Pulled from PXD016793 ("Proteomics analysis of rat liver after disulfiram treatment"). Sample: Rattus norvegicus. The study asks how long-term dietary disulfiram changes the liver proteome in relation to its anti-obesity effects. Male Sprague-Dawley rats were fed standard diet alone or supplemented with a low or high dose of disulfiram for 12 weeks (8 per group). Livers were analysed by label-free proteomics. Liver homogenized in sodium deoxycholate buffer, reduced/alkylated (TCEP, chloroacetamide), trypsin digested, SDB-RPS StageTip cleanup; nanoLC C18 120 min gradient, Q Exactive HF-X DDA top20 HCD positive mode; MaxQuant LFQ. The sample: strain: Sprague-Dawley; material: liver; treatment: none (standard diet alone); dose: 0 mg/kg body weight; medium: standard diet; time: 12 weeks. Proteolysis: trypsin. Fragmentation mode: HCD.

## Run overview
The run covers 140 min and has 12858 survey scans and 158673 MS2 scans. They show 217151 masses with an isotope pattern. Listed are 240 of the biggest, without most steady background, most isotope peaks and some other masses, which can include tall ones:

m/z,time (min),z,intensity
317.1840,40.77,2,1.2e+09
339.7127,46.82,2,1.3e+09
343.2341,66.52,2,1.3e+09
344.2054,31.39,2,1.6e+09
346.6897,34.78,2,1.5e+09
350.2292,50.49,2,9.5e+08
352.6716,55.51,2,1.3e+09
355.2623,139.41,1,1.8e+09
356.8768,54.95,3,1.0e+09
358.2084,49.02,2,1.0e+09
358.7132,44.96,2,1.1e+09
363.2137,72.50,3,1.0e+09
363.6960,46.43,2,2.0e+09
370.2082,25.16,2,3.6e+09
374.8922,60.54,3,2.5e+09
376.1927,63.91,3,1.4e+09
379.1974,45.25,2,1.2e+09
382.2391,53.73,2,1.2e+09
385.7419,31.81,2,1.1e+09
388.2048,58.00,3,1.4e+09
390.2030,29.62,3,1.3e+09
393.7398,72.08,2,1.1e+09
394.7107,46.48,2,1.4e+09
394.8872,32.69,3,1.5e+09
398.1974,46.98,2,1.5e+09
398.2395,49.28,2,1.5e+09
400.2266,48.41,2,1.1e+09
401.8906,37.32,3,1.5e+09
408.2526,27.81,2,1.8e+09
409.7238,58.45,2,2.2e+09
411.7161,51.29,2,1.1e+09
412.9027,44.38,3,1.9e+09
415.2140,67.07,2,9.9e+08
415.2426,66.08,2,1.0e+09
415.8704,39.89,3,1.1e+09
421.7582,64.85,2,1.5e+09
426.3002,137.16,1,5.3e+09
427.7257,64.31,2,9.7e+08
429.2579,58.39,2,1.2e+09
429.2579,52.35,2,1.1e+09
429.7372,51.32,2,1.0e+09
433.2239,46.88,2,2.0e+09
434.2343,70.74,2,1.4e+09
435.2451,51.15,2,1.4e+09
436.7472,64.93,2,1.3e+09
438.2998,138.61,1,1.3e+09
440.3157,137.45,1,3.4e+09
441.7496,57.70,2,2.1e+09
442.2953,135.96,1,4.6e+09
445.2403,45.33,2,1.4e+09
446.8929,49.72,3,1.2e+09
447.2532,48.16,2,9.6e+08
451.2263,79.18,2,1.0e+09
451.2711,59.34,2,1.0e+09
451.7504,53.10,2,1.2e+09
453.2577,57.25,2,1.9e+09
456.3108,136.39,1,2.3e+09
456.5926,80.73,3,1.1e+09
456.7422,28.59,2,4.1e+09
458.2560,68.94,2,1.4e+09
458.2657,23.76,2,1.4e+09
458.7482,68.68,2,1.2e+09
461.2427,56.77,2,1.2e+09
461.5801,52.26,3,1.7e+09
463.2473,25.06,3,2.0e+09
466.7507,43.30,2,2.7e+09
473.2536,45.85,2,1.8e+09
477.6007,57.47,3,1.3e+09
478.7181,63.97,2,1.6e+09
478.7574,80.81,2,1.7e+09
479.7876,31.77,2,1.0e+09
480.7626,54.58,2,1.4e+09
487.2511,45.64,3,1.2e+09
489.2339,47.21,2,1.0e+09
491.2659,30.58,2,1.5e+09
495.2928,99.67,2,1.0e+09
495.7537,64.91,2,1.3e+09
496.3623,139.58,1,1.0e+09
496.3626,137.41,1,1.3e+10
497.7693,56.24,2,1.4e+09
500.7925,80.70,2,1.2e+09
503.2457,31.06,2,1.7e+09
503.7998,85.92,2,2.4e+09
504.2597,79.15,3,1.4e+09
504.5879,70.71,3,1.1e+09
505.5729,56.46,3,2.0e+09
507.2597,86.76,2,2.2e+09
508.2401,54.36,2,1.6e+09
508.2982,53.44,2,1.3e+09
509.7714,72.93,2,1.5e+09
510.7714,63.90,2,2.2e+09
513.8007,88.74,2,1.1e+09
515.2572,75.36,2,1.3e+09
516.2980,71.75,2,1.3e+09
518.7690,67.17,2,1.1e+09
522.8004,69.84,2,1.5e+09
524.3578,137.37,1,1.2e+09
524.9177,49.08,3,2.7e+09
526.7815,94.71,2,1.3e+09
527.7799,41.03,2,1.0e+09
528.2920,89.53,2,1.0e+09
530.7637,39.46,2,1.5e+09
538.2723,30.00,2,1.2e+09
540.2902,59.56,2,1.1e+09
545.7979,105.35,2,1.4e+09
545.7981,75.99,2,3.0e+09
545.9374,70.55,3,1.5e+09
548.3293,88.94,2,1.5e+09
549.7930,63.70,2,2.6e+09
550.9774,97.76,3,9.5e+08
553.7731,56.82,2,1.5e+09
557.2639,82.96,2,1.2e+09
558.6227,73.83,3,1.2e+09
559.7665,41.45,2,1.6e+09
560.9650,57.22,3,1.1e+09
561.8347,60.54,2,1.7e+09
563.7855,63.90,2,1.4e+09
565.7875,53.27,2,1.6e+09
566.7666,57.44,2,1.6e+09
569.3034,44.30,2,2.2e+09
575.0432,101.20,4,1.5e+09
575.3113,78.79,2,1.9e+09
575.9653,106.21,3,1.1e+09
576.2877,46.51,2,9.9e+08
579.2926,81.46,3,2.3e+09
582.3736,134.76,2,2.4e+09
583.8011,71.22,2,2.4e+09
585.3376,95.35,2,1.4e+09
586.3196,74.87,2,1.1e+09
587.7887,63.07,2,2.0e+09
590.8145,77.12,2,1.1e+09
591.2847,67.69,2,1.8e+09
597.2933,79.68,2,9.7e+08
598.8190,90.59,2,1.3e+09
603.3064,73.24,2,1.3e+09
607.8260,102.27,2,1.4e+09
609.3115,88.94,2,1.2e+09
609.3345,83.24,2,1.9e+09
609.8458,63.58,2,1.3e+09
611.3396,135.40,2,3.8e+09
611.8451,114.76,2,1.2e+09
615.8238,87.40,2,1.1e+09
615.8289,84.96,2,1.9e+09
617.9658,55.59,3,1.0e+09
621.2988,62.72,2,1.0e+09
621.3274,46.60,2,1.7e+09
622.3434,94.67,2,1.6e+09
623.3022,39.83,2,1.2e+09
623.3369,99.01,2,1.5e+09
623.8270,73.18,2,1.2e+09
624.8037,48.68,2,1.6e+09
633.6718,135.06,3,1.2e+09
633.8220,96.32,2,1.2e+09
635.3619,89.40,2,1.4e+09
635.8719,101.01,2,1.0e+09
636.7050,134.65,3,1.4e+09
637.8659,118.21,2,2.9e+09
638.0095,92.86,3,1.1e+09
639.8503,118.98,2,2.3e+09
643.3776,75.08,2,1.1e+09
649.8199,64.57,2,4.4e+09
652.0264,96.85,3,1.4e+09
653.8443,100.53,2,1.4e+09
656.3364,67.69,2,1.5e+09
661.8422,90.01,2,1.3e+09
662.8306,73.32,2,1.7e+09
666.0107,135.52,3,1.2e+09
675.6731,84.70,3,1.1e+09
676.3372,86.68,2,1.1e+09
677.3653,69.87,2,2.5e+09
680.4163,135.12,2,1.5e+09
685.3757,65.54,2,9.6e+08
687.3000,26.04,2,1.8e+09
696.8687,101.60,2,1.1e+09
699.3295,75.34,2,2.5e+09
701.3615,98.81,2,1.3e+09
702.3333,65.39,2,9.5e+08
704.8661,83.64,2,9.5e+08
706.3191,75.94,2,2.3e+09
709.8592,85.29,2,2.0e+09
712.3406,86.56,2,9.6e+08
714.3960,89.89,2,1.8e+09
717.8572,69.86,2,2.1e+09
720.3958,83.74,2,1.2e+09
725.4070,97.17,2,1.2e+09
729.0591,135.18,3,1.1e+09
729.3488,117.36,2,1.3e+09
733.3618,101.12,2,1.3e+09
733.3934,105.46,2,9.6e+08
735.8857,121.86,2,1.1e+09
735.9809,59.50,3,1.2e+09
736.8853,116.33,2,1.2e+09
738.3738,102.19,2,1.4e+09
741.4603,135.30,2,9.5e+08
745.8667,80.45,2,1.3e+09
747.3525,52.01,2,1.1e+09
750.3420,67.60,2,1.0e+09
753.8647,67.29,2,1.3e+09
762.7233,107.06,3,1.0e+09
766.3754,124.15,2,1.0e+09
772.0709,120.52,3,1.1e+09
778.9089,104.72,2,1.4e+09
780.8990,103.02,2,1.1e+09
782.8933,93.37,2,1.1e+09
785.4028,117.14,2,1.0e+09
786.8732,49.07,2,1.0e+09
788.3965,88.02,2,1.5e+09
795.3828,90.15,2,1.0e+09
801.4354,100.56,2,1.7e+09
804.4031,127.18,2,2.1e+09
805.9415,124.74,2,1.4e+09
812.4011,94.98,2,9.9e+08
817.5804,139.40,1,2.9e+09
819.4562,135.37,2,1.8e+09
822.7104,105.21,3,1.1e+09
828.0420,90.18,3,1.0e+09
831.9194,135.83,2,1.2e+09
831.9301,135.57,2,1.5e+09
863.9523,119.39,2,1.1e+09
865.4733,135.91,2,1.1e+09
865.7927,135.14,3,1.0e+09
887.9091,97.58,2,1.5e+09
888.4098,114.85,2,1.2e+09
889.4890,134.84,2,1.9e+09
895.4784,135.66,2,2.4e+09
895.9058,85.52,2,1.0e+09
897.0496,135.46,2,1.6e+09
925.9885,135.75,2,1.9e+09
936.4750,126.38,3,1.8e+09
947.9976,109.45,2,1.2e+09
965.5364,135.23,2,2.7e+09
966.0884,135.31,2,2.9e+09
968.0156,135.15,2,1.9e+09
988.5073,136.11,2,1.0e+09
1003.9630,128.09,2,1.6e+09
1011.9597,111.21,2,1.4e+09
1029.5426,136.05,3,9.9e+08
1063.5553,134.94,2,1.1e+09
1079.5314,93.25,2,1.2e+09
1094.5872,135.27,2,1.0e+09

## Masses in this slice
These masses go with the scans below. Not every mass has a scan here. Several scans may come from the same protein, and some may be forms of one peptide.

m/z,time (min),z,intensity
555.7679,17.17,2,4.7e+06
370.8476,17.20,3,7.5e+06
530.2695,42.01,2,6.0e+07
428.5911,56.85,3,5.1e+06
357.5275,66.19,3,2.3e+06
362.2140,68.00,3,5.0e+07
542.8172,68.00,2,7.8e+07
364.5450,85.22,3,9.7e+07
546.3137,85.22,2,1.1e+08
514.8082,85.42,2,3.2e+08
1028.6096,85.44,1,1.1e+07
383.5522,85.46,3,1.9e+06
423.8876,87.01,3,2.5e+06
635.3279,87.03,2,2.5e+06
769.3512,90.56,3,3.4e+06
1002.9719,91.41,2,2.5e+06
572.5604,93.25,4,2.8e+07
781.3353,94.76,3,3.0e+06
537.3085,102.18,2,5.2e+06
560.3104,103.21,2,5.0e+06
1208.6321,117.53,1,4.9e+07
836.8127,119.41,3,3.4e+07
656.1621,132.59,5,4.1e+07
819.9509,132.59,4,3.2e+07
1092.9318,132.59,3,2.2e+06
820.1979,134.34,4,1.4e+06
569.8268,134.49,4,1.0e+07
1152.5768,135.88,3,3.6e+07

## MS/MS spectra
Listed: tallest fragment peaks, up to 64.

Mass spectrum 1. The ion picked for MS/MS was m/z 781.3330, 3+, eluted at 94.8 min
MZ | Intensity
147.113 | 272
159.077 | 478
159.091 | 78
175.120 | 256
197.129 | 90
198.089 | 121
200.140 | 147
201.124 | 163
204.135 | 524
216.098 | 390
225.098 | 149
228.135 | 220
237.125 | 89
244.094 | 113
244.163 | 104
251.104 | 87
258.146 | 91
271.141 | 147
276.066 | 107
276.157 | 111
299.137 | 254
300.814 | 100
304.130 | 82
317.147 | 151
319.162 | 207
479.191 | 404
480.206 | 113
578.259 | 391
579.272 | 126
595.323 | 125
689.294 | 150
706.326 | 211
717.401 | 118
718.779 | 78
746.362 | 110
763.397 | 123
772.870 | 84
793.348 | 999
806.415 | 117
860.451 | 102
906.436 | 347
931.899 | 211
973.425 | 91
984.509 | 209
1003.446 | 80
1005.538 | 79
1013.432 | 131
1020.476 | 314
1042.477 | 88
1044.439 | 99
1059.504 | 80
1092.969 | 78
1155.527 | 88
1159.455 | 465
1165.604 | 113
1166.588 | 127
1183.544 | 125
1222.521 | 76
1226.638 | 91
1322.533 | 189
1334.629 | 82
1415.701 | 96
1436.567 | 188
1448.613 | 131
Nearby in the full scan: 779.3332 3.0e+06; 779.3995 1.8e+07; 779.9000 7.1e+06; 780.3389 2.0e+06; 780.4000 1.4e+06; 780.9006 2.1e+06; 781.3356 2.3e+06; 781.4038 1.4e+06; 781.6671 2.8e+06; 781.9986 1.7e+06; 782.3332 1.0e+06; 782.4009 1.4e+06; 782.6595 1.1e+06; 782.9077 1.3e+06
Likeliest peptide: TGGTYGEDLGADYNLSQVC[+57.0215]DGK plus a sodium ion in place of a proton (+21.982 Da), site not determined
Posterior probability: 90%
Protein: Fatty acid synthase (Fasn, P12785)
Annotation:
  147.113 y1
  204.135 y2
  319.162 y3
  479.191 y4
  578.259 y5
  706.326 y6
  793.348 y7
  906.436 y8
  1020.476 y9
  1183.544 y10
  1448.613 y13
  931.899 y17++
  1013.432 y18++
  159.077 b2
  216.098 b3
  317.147 b4
  480.206 b5
  1159.455 b12
  1322.533 b13
  1436.567 b14
  689.294 y6-NH3
  1003.446 y9-NH3
  198.089 b3-H2O
  299.137 b4-H2O
  200.140 int(NL-CO)
  201.124 int(LS)
  228.135 int(NL)
  276.066 int(C[+57.0215]D)

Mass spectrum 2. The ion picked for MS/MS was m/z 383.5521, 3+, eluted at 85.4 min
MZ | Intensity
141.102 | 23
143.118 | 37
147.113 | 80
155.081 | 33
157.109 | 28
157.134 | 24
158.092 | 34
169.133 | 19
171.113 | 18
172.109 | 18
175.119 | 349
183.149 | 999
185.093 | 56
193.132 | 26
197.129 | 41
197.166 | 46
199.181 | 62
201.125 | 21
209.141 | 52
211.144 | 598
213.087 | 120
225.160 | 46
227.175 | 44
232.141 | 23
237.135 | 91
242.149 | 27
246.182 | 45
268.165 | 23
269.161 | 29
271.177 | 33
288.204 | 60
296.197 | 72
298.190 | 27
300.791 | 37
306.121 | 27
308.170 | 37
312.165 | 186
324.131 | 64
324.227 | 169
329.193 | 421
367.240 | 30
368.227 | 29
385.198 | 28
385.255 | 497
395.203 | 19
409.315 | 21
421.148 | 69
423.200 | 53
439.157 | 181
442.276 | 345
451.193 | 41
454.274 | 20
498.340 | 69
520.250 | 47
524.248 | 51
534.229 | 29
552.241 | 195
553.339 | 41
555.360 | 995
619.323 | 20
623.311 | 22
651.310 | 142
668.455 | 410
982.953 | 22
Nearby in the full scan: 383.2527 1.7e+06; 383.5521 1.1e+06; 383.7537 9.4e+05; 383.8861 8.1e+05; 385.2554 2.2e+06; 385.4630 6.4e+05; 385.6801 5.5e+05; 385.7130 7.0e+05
Likeliest peptide: EH[+57.0215]DLVLPIR
Posterior probability: 65%
Other contenders: [+57.0215]-EHDLVLPIR, probability 5%
The doubt is over which residue is modified.
Protein: Fatty acid synthase (Fasn, P12785), if the peptide is right
Annotation, taking the likeliest candidate:
  175.119 y1
  288.204 y2
  385.255 y3
  193.132 y3++
  498.340 y4
  324.131 b2
  439.157 b3
  552.241 b4
  651.310 b5
  157.109 y1-H2O
  158.092 y1-NH3
  271.177 y2-NH3
  368.227 y3-NH3
  306.121 b2-H2O
  421.148 b3-H2O
  534.229 b4-H2O
  524.248 a4
  623.311 a5
  324.227 int(LPI)
  423.200 int(H[+57.0215]DL)

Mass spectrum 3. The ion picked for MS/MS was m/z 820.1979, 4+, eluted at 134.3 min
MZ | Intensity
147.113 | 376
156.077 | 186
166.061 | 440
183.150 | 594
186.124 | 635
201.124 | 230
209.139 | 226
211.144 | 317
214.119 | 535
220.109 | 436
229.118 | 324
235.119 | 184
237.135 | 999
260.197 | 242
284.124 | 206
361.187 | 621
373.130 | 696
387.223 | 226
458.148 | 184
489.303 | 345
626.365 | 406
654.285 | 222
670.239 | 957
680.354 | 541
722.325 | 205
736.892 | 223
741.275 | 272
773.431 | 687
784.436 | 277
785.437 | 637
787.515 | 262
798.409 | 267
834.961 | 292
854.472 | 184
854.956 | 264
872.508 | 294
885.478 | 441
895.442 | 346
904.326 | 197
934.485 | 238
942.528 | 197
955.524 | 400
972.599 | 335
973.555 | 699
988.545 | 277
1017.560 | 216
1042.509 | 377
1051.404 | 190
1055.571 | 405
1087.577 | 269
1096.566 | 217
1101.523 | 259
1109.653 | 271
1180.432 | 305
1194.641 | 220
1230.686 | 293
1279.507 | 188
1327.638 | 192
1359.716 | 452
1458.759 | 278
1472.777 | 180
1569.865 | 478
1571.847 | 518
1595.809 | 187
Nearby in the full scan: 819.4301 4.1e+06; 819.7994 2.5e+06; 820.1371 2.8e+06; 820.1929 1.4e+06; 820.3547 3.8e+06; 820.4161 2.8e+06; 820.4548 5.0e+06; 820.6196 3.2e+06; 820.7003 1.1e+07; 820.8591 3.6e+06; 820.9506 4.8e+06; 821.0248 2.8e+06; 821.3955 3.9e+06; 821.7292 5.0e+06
Likeliest peptide: LN[+0.9840]SVQSSERPLFLVHPIEGSITVFHSLAAK
Posterior probability: 95%
Protein: Fatty acid synthase (Fasn, P12785)
Annotation:
  147.113 y1
  489.303 y5
  626.365 y6
  773.431 y7
  387.223 y7++
  872.508 y8
  973.555 y9
  1230.686 y12
  1569.865 y15
  785.437 y15++
  854.472 y23+++
  1055.571 y29+++
  229.118 b2
  680.354 b12++
  1472.777 b13
  736.892 b13++
  1571.847 b14
  854.956 b15++
  1096.566 b20++
  955.524 y9-H2O
  1087.577 b20-H2O++
  1194.641 b22-H2O++
  201.124 a2

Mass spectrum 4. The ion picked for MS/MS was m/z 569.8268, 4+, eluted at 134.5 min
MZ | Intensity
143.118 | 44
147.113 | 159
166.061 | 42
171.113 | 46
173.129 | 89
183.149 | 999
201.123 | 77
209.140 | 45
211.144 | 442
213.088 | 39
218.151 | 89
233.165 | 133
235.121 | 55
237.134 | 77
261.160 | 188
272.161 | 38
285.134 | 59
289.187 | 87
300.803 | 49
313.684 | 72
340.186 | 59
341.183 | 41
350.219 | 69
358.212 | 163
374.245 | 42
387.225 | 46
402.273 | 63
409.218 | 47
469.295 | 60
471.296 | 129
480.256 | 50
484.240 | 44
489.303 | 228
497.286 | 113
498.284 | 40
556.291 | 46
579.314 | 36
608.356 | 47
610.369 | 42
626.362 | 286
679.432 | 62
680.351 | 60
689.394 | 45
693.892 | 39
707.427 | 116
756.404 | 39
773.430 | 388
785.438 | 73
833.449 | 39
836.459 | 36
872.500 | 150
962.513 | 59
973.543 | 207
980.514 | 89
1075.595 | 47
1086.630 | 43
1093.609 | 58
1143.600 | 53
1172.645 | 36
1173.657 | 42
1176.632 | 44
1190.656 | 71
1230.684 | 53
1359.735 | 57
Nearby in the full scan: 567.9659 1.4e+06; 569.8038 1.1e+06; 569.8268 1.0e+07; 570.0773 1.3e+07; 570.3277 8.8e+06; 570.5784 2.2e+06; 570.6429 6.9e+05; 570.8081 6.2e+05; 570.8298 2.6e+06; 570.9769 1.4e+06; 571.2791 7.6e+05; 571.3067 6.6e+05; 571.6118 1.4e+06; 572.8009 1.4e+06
Compared with scan 3, this peptide measures about 1001.48 Da lighter. Shared peaks include that scan's y1, y5, y6, y7, y8, y9, y12 and y15++. Moved by the same mass: scan 3's b13 to 471.296 (b4 here).
Likeliest peptide: PLFLVHPIEGSITVFHSLAAK
Posterior probability: 99%
Protein: Fatty acid synthase (Fasn, P12785)
Annotation:
  147.113 y1
  218.151 y2
  289.187 y3
  402.273 y4
  489.303 y5
  626.362 y6
  313.684 y6++
  773.430 y7
  872.500 y8
  973.543 y9
  1086.630 y10
  1173.657 y11
  1230.684 y12
  1359.735 y13
  785.438 y15++
  211.144 b2
  358.212 b3
  471.296 b4
  707.427 b6
  1190.656 b11
  201.123 y2-NH3
  272.161 y3-NH3
  608.356 y6-H2O
  756.404 y7-NH3
  1172.645 b11-H2O
  693.892 b13-H2O++
  183.149 a2
  679.432 a6
  209.140 int(VH-CO)
  233.165 int(LF-CO)
  235.121 int(HP)
  237.134 int(VH)
  261.160 int(LF)
  285.134 int(FH)
  340.186 int(PIE)
  350.219 int(LVH)
  374.245 int(LFL)
  409.218 int(HSLA)
  484.240 int(PIEGS)
  497.286 int(FLVH)

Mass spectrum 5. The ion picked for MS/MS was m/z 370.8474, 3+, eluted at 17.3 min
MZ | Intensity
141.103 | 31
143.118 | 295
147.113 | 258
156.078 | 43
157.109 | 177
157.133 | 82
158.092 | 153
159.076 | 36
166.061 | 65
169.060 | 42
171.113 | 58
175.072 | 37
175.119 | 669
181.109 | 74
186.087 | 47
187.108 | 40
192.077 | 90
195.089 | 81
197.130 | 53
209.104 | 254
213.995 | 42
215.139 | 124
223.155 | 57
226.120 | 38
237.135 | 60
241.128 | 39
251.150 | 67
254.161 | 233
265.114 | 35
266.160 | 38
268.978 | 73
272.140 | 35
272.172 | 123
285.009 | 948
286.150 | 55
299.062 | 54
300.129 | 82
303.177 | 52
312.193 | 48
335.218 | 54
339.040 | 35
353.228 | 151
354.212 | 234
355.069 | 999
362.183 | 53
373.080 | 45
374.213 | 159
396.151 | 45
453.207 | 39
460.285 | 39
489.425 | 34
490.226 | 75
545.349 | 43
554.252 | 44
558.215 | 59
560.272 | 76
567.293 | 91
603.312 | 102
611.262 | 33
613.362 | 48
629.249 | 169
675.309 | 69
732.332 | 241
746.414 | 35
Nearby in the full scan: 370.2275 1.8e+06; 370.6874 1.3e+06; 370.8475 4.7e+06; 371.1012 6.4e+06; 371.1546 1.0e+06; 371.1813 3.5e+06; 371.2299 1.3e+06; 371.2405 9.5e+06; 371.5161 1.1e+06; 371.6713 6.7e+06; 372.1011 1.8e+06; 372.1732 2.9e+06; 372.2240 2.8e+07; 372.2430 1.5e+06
Likeliest peptide: AVAHGDGEAQR
Posterior probability: 99%
Protein: Fatty acid synthase (Fasn, P12785)
Annotation:
  175.119 y1
  303.177 y2
  374.213 y3
  560.272 y5
  675.309 y6
  732.332 y7
  171.113 b2
  157.109 y1-H2O
  158.092 y1-NH3
  286.150 y2-NH3
  143.118 a2

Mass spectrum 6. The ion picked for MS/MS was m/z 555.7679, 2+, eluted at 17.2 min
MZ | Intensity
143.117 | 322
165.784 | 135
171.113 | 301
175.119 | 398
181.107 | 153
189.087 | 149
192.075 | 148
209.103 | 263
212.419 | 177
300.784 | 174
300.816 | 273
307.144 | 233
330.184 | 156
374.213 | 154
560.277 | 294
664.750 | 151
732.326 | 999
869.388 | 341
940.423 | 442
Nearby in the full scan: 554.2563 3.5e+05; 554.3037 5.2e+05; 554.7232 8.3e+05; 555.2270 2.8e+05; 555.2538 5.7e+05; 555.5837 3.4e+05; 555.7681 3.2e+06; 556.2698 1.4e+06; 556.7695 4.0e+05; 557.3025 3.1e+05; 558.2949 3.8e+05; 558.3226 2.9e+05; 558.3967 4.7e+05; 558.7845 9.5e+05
Same neutral mass as scan 5, at another charge and at about the same time. The peaks in common include that scan's b2, y1, y3, y5 and y7.
Likeliest peptide: AVAHGDGEAQR
Posterior probability: 99%
Protein: Fatty acid synthase (Fasn, P12785)
Annotation:
  175.119 y1
  374.213 y3
  560.277 y5
  732.326 y7
  869.388 y8
  940.423 y9
  171.113 b2
  143.117 a2
  181.107 int(AH-CO)
  209.103 int(AH)

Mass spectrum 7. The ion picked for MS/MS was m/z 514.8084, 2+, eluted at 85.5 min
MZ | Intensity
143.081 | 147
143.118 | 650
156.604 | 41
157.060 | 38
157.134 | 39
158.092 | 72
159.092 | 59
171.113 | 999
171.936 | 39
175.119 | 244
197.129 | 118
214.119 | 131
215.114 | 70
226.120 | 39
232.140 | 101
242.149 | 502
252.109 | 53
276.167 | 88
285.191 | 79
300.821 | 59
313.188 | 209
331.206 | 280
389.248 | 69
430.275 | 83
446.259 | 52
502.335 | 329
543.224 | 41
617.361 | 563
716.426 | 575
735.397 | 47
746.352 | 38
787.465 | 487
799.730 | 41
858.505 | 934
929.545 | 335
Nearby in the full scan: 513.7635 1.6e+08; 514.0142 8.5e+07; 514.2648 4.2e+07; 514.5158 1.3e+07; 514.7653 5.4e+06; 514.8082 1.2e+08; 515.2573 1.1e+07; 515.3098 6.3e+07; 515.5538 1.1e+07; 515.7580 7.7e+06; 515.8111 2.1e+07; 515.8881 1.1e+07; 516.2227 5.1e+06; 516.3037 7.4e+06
Likeliest peptide: VAAAVDLITR
Posterior probability: 99%
Protein: Fatty acid synthase (Fasn, P12785)
Annotation:
  175.119 y1
  276.167 y2
  389.248 y3
  502.335 y4
  617.361 y5
  716.426 y6
  787.465 y7
  858.505 y8
  929.545 y9
  171.113 b2
  242.149 b3
  313.188 b4
  158.092 y1-NH3
  143.118 a2
  285.191 a4
  143.081 int(AA)
  214.119 int(AAA)

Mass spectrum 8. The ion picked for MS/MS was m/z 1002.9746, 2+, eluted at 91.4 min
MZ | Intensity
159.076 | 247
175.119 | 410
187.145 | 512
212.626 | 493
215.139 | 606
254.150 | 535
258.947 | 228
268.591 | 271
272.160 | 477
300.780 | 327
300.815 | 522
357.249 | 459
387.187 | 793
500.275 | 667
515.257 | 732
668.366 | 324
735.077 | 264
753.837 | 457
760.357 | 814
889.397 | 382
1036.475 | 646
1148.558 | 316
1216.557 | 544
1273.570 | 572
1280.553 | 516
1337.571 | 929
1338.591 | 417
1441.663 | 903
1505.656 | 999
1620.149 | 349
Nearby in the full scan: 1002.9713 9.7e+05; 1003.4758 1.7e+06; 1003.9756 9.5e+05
Likeliest peptide: ITGLDPAGPM[+15.9949]FEGTSPNER
Posterior probability: 99%
Protein: Hepatic triacylglycerol lipase (Lipc, P07867)
Annotation:
  175.119 y1
  515.257 y4
  760.357 y7
  889.397 y8
  1036.475 y9
  1280.553 y11
  1337.571 y12
  1505.656 y14
  215.139 b2
  272.160 b3
  500.275 b5
  668.366 b7
  1216.557 y11-CH4SO
  1441.663 y14-CH4SO
  254.150 b3-H2O
  187.145 a2
  159.076 int(TG)
  387.187 int(TGLD)

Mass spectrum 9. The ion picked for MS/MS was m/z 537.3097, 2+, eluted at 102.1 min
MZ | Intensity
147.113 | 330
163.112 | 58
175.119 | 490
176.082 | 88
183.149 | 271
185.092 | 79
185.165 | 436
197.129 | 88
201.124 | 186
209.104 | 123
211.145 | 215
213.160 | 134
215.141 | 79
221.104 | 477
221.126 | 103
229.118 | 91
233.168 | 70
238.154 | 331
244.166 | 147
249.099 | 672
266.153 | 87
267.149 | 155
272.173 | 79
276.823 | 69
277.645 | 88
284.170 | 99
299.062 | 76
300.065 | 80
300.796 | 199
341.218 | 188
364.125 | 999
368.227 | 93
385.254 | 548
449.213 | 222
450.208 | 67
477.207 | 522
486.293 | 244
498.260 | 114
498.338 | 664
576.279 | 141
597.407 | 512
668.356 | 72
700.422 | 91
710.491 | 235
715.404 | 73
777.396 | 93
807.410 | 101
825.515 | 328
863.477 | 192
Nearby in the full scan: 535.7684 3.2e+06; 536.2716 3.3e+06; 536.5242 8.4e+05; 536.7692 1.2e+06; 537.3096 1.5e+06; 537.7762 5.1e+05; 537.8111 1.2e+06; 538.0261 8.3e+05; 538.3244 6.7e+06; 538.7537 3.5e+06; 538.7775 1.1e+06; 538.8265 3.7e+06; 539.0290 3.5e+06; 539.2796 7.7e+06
Likeliest peptide: [-18.0106]-EHDLVLPIR
Posterior probability: 70%
Protein: Fatty acid synthase (Fasn, P12785), if the peptide is right
Annotation:
  175.119 y1
  385.254 y3
  498.338 y4
  597.407 y5
  710.491 y6
  825.515 y7
  249.099 b2
  364.125 b3
  477.207 b4
  576.279 b5
  368.227 y3-NH3
  221.104 a2
  449.213 a4
  183.149 int(LP-CO)
  185.165 int(LV-CO)
  201.124 int(DL-CO)
  211.145 int(LP)
  213.160 int(LV)
  229.118 int(DL)

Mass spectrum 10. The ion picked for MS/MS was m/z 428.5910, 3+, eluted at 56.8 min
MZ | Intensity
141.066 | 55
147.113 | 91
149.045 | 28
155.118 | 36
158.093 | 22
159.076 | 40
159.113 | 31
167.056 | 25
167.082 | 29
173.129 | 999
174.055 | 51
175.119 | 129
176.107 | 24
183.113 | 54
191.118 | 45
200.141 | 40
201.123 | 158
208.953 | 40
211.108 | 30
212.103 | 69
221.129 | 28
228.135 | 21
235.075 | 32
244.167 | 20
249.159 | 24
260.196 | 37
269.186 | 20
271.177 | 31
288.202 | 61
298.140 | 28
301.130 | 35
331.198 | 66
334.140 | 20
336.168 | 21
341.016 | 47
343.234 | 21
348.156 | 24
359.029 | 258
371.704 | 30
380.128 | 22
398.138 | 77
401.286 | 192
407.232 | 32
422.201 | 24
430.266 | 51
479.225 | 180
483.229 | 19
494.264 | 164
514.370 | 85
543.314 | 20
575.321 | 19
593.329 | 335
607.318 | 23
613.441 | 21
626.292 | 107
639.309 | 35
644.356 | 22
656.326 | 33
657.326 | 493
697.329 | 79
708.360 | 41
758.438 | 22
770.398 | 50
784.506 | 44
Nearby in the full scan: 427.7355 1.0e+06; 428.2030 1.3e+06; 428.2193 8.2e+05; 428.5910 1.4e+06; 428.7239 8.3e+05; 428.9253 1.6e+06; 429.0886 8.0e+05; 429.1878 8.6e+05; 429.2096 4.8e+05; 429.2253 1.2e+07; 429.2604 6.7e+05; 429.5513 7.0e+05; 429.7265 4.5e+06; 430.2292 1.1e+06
Likeliest peptide: AKYHGNVILLR
Posterior probability: 99%
Protein: Fatty acid synthase (Fasn, P12785)
Annotation:
  175.119 y1
  288.202 y2
  401.286 y3
  514.370 y4
  613.441 y5
  784.506 y7
  200.141 b2
  336.168 b6++
  770.398 b7
  158.093 y1-NH3
  271.177 y2-NH3
  183.113 b2-NH3
  483.229 b4-NH3

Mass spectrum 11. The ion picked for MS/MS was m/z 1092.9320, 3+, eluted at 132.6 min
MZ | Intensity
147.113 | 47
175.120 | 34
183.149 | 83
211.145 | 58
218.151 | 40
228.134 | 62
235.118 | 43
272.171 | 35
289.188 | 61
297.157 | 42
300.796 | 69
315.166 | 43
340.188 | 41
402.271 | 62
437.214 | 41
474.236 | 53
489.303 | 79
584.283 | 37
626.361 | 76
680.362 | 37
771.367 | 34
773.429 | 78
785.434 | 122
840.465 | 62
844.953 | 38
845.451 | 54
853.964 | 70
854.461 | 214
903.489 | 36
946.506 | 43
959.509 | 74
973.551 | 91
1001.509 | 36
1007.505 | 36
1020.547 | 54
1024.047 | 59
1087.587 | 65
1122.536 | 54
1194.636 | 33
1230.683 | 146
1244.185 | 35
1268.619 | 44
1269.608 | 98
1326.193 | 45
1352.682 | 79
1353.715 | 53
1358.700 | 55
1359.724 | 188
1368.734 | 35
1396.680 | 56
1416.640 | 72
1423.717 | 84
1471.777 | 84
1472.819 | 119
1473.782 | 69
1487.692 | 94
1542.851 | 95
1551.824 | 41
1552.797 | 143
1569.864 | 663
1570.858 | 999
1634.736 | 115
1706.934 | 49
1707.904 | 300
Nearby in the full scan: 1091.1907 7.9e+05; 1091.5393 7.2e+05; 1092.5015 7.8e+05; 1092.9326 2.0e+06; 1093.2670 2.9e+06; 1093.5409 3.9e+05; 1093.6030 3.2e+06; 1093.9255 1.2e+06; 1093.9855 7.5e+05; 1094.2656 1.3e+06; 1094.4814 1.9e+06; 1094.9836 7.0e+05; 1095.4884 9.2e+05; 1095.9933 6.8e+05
Relative to scan 3, this peptide measures about 0.99 Da lighter. Recurring here: scan 3's y1, y5, y6, y7, y9, y12, y15 and y15++. Moved by the same mass, divided by the ion's charge: scan 3's b2 to 228.134, b13 to 1471.777, b14 to 1570.858, b15++ to 854.461.
Likeliest peptide: LNSVQSSERPLFLVHPIEGSITVFHSLAAK
Posterior probability: 99%
Protein: Fatty acid synthase (Fasn, P12785)
Annotation:
  147.113 y1
  218.151 y2
  289.188 y3
  402.271 y4
  489.303 y5
  626.361 y6
  773.429 y7
  973.551 y9
  1230.683 y12
  1359.724 y13
  680.362 y13++
  1472.819 y14
  1569.864 y15
  785.434 y15++
  1706.934 y16
  853.964 y16++
  903.489 y17++
  228.134 b2
  315.166 b3
  1001.509 b9
  1358.700 b12
  1471.777 b13
  1570.858 b14
  1707.904 b15
  854.461 b15++
  1024.047 b18++
  1326.193 b24++
  1551.824 y15-H2O
  844.953 y16-H2O++
  297.157 b3-H2O
  845.451 b15-H2O++
  1087.587 b20-NH3++
  1194.636 b22-NH3++
  1244.185 b23-NH3++
  183.149 int(PL-CO)
  211.145 int(PL)
  235.118 int(HP)
  340.188 int(PIE)

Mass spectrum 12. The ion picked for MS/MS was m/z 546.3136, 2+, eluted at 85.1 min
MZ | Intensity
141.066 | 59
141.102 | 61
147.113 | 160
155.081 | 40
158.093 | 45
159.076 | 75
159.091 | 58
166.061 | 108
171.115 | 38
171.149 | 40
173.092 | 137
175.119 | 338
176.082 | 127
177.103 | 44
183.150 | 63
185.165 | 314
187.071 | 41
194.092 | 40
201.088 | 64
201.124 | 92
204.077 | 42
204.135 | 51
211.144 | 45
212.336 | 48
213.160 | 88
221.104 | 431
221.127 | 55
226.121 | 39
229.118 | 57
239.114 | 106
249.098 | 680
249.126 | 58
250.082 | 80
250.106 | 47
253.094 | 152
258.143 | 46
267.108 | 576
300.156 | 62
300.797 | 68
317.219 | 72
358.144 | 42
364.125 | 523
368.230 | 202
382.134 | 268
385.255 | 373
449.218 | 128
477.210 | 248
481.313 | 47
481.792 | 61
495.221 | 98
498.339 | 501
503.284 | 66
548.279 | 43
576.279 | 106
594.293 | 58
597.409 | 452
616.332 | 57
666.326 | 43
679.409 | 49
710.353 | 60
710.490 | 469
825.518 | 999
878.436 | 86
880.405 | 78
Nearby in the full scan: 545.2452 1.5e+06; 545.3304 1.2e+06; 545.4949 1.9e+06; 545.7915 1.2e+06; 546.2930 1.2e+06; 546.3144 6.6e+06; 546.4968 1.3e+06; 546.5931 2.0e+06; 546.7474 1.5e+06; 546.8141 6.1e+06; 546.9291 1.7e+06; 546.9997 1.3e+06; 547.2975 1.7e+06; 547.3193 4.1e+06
Likeliest peptide: EHDLVLPIR
Posterior probability: 99%
Protein: Fatty acid synthase (Fasn, P12785)
Annotation:
  175.119 y1
  385.255 y3
  498.339 y4
  597.409 y5
  710.490 y6
  825.518 y7
  481.792 y8++
  267.108 b2
  382.134 b3
  495.221 b4
  594.293 b5
  158.093 y1-NH3
  368.230 y3-NH3
  481.313 y4-NH3
  249.098 b2-H2O
  364.125 b3-H2O
  477.210 b4-H2O
  576.279 b5-H2O
  239.114 a2
  183.150 int(LP-CO)
  185.165 int(LV-CO)
  201.124 int(DL-CO)
  211.144 int(LP)
  213.160 int(LV)
  229.118 int(DL)
  253.094 int(HD)

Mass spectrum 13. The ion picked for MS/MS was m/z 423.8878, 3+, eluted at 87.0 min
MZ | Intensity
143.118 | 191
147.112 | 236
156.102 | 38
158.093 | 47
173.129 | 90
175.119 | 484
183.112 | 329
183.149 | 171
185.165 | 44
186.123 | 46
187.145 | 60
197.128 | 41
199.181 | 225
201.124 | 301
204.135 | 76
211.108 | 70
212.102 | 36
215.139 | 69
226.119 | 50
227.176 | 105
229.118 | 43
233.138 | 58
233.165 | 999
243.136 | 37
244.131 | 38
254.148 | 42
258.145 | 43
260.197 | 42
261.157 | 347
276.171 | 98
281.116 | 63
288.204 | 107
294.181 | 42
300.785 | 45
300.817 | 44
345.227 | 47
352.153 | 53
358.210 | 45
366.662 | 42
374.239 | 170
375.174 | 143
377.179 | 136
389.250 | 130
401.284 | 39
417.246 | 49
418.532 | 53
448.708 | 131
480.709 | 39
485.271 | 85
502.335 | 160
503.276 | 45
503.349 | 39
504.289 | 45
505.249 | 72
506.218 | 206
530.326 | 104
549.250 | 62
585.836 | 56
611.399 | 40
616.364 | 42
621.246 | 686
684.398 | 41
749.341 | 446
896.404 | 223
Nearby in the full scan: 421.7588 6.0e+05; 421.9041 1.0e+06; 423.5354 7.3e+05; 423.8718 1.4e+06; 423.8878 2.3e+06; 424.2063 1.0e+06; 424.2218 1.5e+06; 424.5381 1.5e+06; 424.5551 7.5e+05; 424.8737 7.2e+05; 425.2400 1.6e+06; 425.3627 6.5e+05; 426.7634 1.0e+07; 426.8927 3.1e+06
Likeliest peptide: FLLFKDESDR
Posterior probability: 99%
Protein: Hepatic triacylglycerol lipase (Lipc, P07867)
Annotation:
  175.119 y1
  377.179 y3
  506.218 y4
  621.246 y5
  749.341 y6
  375.174 y6++
  896.404 y7
  448.708 y7++
  505.249 y8++
  261.157 b2
  374.239 b3
  158.093 y1-NH3
  366.662 y6-NH3++
  233.165 a2
  199.181 int(LL-CO)
  227.176 int(LL)
  244.131 int(KD)
  276.171 int(FK)
  502.335 int(LLFK)

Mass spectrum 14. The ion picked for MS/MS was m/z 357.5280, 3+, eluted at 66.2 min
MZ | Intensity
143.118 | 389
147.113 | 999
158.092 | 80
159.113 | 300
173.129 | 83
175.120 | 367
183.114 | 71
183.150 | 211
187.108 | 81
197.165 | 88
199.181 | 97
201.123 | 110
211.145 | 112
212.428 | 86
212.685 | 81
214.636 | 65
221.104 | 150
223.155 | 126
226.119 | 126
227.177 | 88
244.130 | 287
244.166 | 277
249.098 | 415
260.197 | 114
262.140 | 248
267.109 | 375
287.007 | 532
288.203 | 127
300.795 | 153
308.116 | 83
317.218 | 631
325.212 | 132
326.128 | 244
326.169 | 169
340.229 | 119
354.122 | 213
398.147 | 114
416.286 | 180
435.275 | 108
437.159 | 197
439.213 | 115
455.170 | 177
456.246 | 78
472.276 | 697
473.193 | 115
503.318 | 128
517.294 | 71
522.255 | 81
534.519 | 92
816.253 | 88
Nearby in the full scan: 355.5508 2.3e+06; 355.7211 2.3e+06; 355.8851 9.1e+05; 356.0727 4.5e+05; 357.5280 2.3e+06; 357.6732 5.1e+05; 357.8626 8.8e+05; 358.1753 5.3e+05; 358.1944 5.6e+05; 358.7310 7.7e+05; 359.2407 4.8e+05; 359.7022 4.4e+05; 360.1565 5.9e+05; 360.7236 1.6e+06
Likeliest peptide: EHMGLSVGIK
Posterior probability: 99%
Protein: Hepatic triacylglycerol lipase (Lipc, P07867)
Annotation:
  147.113 y1
  260.197 y2
  317.218 y3
  159.113 y3++
  416.286 y4
  503.318 y5
  267.109 b2
  398.147 b3
  455.170 b4
  249.098 b2-H2O
  437.159 b4-H2O
  226.119 int(SVG-H2O)
  244.130 int(SVG)
  326.128 int(HMG)
  439.213 int(HMGL)

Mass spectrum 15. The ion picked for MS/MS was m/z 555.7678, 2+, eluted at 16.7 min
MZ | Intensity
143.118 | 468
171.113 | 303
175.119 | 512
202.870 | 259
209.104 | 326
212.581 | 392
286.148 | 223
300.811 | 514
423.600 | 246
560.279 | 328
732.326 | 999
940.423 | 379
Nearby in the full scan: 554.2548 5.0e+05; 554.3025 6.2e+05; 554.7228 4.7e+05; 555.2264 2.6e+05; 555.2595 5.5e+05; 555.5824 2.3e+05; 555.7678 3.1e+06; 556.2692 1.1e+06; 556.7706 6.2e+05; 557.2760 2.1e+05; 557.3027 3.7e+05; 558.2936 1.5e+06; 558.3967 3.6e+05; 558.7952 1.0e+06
Same precursor as scan 6. The peaks in common include scan 6's b2, y1, y5, y7 and y9.
Likeliest peptide: AVAHGDGEAQR
Posterior probability: 90%
Protein: Fatty acid synthase (Fasn, P12785)
Annotation:
  175.119 y1
  560.279 y5
  732.326 y7
  940.423 y9
  171.113 b2
  286.148 y2-NH3
  143.118 a2
  209.104 int(AH)

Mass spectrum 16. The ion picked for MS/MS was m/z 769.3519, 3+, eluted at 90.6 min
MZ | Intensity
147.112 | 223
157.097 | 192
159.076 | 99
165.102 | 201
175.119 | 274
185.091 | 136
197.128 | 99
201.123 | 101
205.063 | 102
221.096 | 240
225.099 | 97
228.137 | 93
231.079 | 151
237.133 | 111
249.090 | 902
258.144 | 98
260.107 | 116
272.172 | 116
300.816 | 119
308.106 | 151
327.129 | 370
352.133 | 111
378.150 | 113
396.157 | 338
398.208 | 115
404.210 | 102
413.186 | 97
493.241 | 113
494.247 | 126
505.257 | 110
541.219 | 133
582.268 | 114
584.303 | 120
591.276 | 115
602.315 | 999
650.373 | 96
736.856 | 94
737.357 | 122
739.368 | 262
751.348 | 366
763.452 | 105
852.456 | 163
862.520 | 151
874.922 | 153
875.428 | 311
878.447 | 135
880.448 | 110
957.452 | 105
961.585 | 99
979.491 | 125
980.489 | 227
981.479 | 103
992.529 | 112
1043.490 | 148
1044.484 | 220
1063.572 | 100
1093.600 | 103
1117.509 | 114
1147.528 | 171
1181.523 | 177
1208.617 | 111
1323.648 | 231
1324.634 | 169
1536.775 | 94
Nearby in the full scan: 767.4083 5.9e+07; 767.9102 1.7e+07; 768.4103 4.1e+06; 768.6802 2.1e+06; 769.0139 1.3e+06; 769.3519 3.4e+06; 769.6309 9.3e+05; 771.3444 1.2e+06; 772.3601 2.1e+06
Likeliest peptide: M[+15.9949]TFC[+57.0215]PDNVDDLQLHPTQEK via the M+2 peak
Posterior probability: 99%
Protein: Hepatic triacylglycerol lipase (Lipc, P07867)
Annotation:
  147.112 y1
  404.210 y3
  505.257 y4
  602.315 y5
  739.368 y6
  852.456 y7
  1093.600 y9
  1208.617 y10
  1323.648 y11
  1536.775 y13
  874.922 y15++
  249.090 b2
  396.157 b3
  258.144 y2-H2O
  584.303 y5-H2O
  185.091 b2-CH4SO
  231.079 b2-H2O
  378.150 b3-H2O
  221.096 a2
  308.106 int(FC[+57.0215])
  327.129 int(PDN)
  541.219 int(PDNVD)
  875.428 y15++ isotope

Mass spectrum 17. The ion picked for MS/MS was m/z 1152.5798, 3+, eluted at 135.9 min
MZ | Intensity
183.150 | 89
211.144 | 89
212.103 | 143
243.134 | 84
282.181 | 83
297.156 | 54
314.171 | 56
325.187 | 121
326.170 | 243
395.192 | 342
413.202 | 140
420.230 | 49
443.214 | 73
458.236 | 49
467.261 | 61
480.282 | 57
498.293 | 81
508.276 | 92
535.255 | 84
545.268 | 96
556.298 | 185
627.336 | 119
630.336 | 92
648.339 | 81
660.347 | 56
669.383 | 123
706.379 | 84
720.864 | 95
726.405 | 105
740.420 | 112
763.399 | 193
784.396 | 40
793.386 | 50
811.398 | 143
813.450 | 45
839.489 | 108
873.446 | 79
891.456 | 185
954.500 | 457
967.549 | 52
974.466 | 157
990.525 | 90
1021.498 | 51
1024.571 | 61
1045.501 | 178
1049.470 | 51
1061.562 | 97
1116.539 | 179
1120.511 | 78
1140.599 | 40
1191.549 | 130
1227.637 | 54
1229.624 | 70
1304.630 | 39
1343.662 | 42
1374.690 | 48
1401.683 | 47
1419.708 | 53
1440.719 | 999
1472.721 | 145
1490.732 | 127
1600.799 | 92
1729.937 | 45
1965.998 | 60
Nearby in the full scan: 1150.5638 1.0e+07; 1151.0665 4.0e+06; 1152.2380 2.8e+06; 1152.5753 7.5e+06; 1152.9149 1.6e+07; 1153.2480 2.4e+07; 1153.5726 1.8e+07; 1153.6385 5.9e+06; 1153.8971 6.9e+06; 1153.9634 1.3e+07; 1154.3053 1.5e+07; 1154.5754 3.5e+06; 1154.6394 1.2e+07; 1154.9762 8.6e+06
Likeliest peptide: LSVPTYGLQC[+57.0215]TQAAPLDSIPNLAAYYIDC[+57.0215]IK
Posterior probability: 90%
Protein: Fatty acid synthase (Fasn, P12785)
Annotation:
  420.230 y3
  535.255 y4
  648.339 y5
  811.398 y6
  974.466 y7
  1045.501 y8
  1116.539 y9
  1229.624 y10
  1343.662 y11
  1440.719 y12
  720.864 y12++
  1965.998 y17
  498.293 b5
  1490.732 b14
  793.386 y6-H2O
  1304.630 y23-NH3++
  282.181 b3-H2O
  480.282 b5-H2O
  813.450 b8-H2O
  1401.683 b13-H2O
  1472.721 b14-H2O
  325.187 int(IPN)
  326.170 int(PLD)
  413.202 int(PLDS)
  467.261 int(PNLAA)

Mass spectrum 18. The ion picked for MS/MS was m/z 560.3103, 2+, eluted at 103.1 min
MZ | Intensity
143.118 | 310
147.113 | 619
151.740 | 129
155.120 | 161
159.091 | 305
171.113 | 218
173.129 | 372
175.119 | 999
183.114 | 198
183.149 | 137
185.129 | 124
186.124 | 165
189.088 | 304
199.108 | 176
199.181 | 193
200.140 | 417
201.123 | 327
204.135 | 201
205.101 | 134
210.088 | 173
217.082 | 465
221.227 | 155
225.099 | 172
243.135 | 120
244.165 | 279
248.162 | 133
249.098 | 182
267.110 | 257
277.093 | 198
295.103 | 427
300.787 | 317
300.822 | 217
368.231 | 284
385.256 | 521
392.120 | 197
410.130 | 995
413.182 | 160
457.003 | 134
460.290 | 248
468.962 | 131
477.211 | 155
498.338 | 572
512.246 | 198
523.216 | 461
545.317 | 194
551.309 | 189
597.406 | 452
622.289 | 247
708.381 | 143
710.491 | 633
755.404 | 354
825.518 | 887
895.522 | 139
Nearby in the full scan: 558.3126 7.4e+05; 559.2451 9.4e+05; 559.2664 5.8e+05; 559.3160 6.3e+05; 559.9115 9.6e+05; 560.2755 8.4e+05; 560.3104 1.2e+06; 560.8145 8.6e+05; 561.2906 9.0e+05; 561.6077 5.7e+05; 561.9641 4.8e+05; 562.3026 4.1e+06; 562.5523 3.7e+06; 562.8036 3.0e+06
Against scan 12, this peptide measures about 27.99 Da heavier. Recurring here: that scan's y1, y3, y4, y5, y6 and y7. Shifted by that mass: that scan's b2 to 295.103, b3 to 410.130, b4 to 523.216, b5 to 622.289.
Likeliest peptide: [+27.9949]-EHDLVLPIR
Posterior probability: 85%
Protein: Fatty acid synthase (Fasn, P12785)
Annotation:
  175.119 y1
  385.256 y3
  498.338 y4
  597.406 y5
  710.491 y6
  825.518 y7
  295.103 b2
  410.130 b3
  523.216 b4
  622.289 b5
  368.231 y3-NH3
  277.093 b2-H2O
  392.120 b3-H2O
  267.110 a2
  551.309 parent-H2O++

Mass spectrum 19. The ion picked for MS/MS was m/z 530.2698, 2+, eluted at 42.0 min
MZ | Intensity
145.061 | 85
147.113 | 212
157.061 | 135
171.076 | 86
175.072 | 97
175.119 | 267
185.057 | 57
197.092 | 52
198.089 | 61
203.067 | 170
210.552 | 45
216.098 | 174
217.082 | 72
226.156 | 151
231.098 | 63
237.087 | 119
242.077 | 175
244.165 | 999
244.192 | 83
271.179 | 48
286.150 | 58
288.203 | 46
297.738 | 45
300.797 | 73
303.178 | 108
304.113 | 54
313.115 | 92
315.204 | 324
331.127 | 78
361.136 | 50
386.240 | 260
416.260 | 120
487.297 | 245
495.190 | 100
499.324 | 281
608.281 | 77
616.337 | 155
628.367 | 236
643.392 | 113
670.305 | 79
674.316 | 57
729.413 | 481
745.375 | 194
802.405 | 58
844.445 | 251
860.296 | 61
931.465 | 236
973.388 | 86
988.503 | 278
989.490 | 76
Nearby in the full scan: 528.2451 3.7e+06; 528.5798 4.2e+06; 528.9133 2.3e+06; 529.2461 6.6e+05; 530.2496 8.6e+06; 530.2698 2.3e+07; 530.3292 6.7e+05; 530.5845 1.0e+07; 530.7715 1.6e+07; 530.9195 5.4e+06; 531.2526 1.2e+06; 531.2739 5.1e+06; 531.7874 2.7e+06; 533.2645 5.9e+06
Likeliest peptide: AGSDTELAAPK
Posterior probability: 99%
Protein: Fatty acid synthase (Fasn, P12785)
Annotation:
  147.113 y1
  244.165 y2
  315.204 y3
  386.240 y4
  499.324 y5
  628.367 y6
  729.413 y7
  844.445 y8
  931.465 y9
  988.503 y10
  216.098 b3
  331.127 b4
  226.156 y2-H2O
  198.089 b3-H2O
  313.115 b4-H2O
  145.061 int(GS)
  175.072 int(SD-CO)
  185.057 int(SD-H2O)
  203.067 int(SD)
  217.082 int(DT)
  231.098 int(TE)
  304.113 int(SDT)
  361.136 int(GSDT)

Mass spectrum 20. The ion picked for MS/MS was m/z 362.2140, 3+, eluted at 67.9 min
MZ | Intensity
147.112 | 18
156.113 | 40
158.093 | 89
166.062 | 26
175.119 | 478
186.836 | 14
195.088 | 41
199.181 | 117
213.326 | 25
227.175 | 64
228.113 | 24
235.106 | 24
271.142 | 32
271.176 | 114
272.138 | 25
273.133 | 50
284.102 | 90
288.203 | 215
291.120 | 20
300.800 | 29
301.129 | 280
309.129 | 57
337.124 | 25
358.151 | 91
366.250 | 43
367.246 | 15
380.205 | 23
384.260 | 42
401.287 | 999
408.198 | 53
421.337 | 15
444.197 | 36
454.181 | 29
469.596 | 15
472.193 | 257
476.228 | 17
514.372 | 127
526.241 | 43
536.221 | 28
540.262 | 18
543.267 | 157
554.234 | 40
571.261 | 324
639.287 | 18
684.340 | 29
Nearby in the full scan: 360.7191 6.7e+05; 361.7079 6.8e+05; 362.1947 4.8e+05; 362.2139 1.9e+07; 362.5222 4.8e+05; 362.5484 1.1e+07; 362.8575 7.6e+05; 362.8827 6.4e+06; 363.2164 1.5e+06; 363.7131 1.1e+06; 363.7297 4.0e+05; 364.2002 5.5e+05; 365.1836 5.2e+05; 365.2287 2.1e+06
Compared with scan 10, the neutral mass is about 199.13 Da lighter. The peaks in common include scan 10's y1, y2, y3 and y4. Shifted by that mass: that scan's b7 to 571.261 (b5 here).
Likeliest peptide: YHGNVILLR
Posterior probability: 99%
Protein: Fatty acid synthase (Fasn, P12785)
Annotation:
  175.119 y1
  288.203 y2
  401.287 y3
  514.372 y4
  301.129 b2
  358.151 b3
  472.193 b4
  571.261 b5
  684.340 b6
  158.093 y1-NH3
  271.176 y2-NH3
  384.260 y3-NH3
  454.181 b4-H2O
  554.234 b5-NH3
  273.133 a2
  444.197 a4
  543.267 a5
  195.088 int(HG)
  199.181 int(IL-CO)
  227.175 int(IL)
  271.142 int(GNV)
  309.129 int(HGN)
  408.198 int(HGNV)

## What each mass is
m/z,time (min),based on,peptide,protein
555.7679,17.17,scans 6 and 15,AVAHGDGEAQR,Fasn
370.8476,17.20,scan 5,AVAHGDGEAQR,Fasn
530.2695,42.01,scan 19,AGSDTELAAPK,Fasn
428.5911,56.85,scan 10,AKYHGNVILLR,Fasn
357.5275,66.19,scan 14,EHMGLSVGIK,Lipc
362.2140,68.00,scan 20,YHGNVILLR,Fasn
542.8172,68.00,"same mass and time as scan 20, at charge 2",YHGNVILLR,Fasn
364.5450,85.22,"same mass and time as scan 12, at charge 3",EHDLVLPIR,Fasn
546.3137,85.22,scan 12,EHDLVLPIR,Fasn
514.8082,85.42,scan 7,VAAAVDLITR,Fasn
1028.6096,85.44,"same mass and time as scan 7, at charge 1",VAAAVDLITR,Fasn
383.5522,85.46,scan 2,EH[+57.0215]DLVLPIR (uncertain),"Fasn, if the peptide is right"
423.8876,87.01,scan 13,FLLFKDESDR,Lipc
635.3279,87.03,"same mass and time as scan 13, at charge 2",FLLFKDESDR,Lipc
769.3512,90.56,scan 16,M[+15.9949]TFC[+57.0215]PDNVDDLQLHPTQEK via the M+2 peak,Lipc
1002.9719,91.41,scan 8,ITGLDPAGPM[+15.9949]FEGTSPNER,Lipc
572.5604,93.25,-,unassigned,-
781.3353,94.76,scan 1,"TGGTYGEDLGADYNLSQVC[+57.0215]DGK and a sodium ion in place of a proton (+21.982 Da), position not fixed by the fragments",Fasn
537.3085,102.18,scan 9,[-18.0106]-EHDLVLPIR (uncertain),"Fasn, if the peptide is right"
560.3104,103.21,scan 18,[+27.9949]-EHDLVLPIR,Fasn
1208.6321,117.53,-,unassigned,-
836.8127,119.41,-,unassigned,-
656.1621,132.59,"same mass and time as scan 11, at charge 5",LNSVQSSERPLFLVHPIEGSITVFHSLAAK,Fasn
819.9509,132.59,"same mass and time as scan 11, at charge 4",LNSVQSSERPLFLVHPIEGSITVFHSLAAK,Fasn
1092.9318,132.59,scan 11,LNSVQSSERPLFLVHPIEGSITVFHSLAAK,Fasn
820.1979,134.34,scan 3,LN[+0.9840]SVQSSERPLFLVHPIEGSITVFHSLAAK,Fasn
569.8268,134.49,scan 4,PLFLVHPIEGSITVFHSLAAK,Fasn
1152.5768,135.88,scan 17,LSVPTYGLQC[+57.0215]TQAAPLDSIPNLAAYYIDC[+57.0215]IK,Fasn

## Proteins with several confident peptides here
- Scans 1, 3, 4, 5, 6, 7, 10, 11, 12, 15, 17, 18, 19 and 20: 10 peptides of Fatty acid synthase (Fasn, P12785). These scans cover residues 2110-2120, 2164-2172, 2189-2199, 2228-2288, 2391-2400, 2431-2441 and 2444-2465 of its 2505 residues. Scans 2 and 9 may belong here too.
- Scans 8, 13, 14 and 16: 4 peptides of Hepatic triacylglycerol lipase (Lipc, P07867). These scans cover residues 51-60, 191-209, 227-236 and 465-483 of its 494 residues.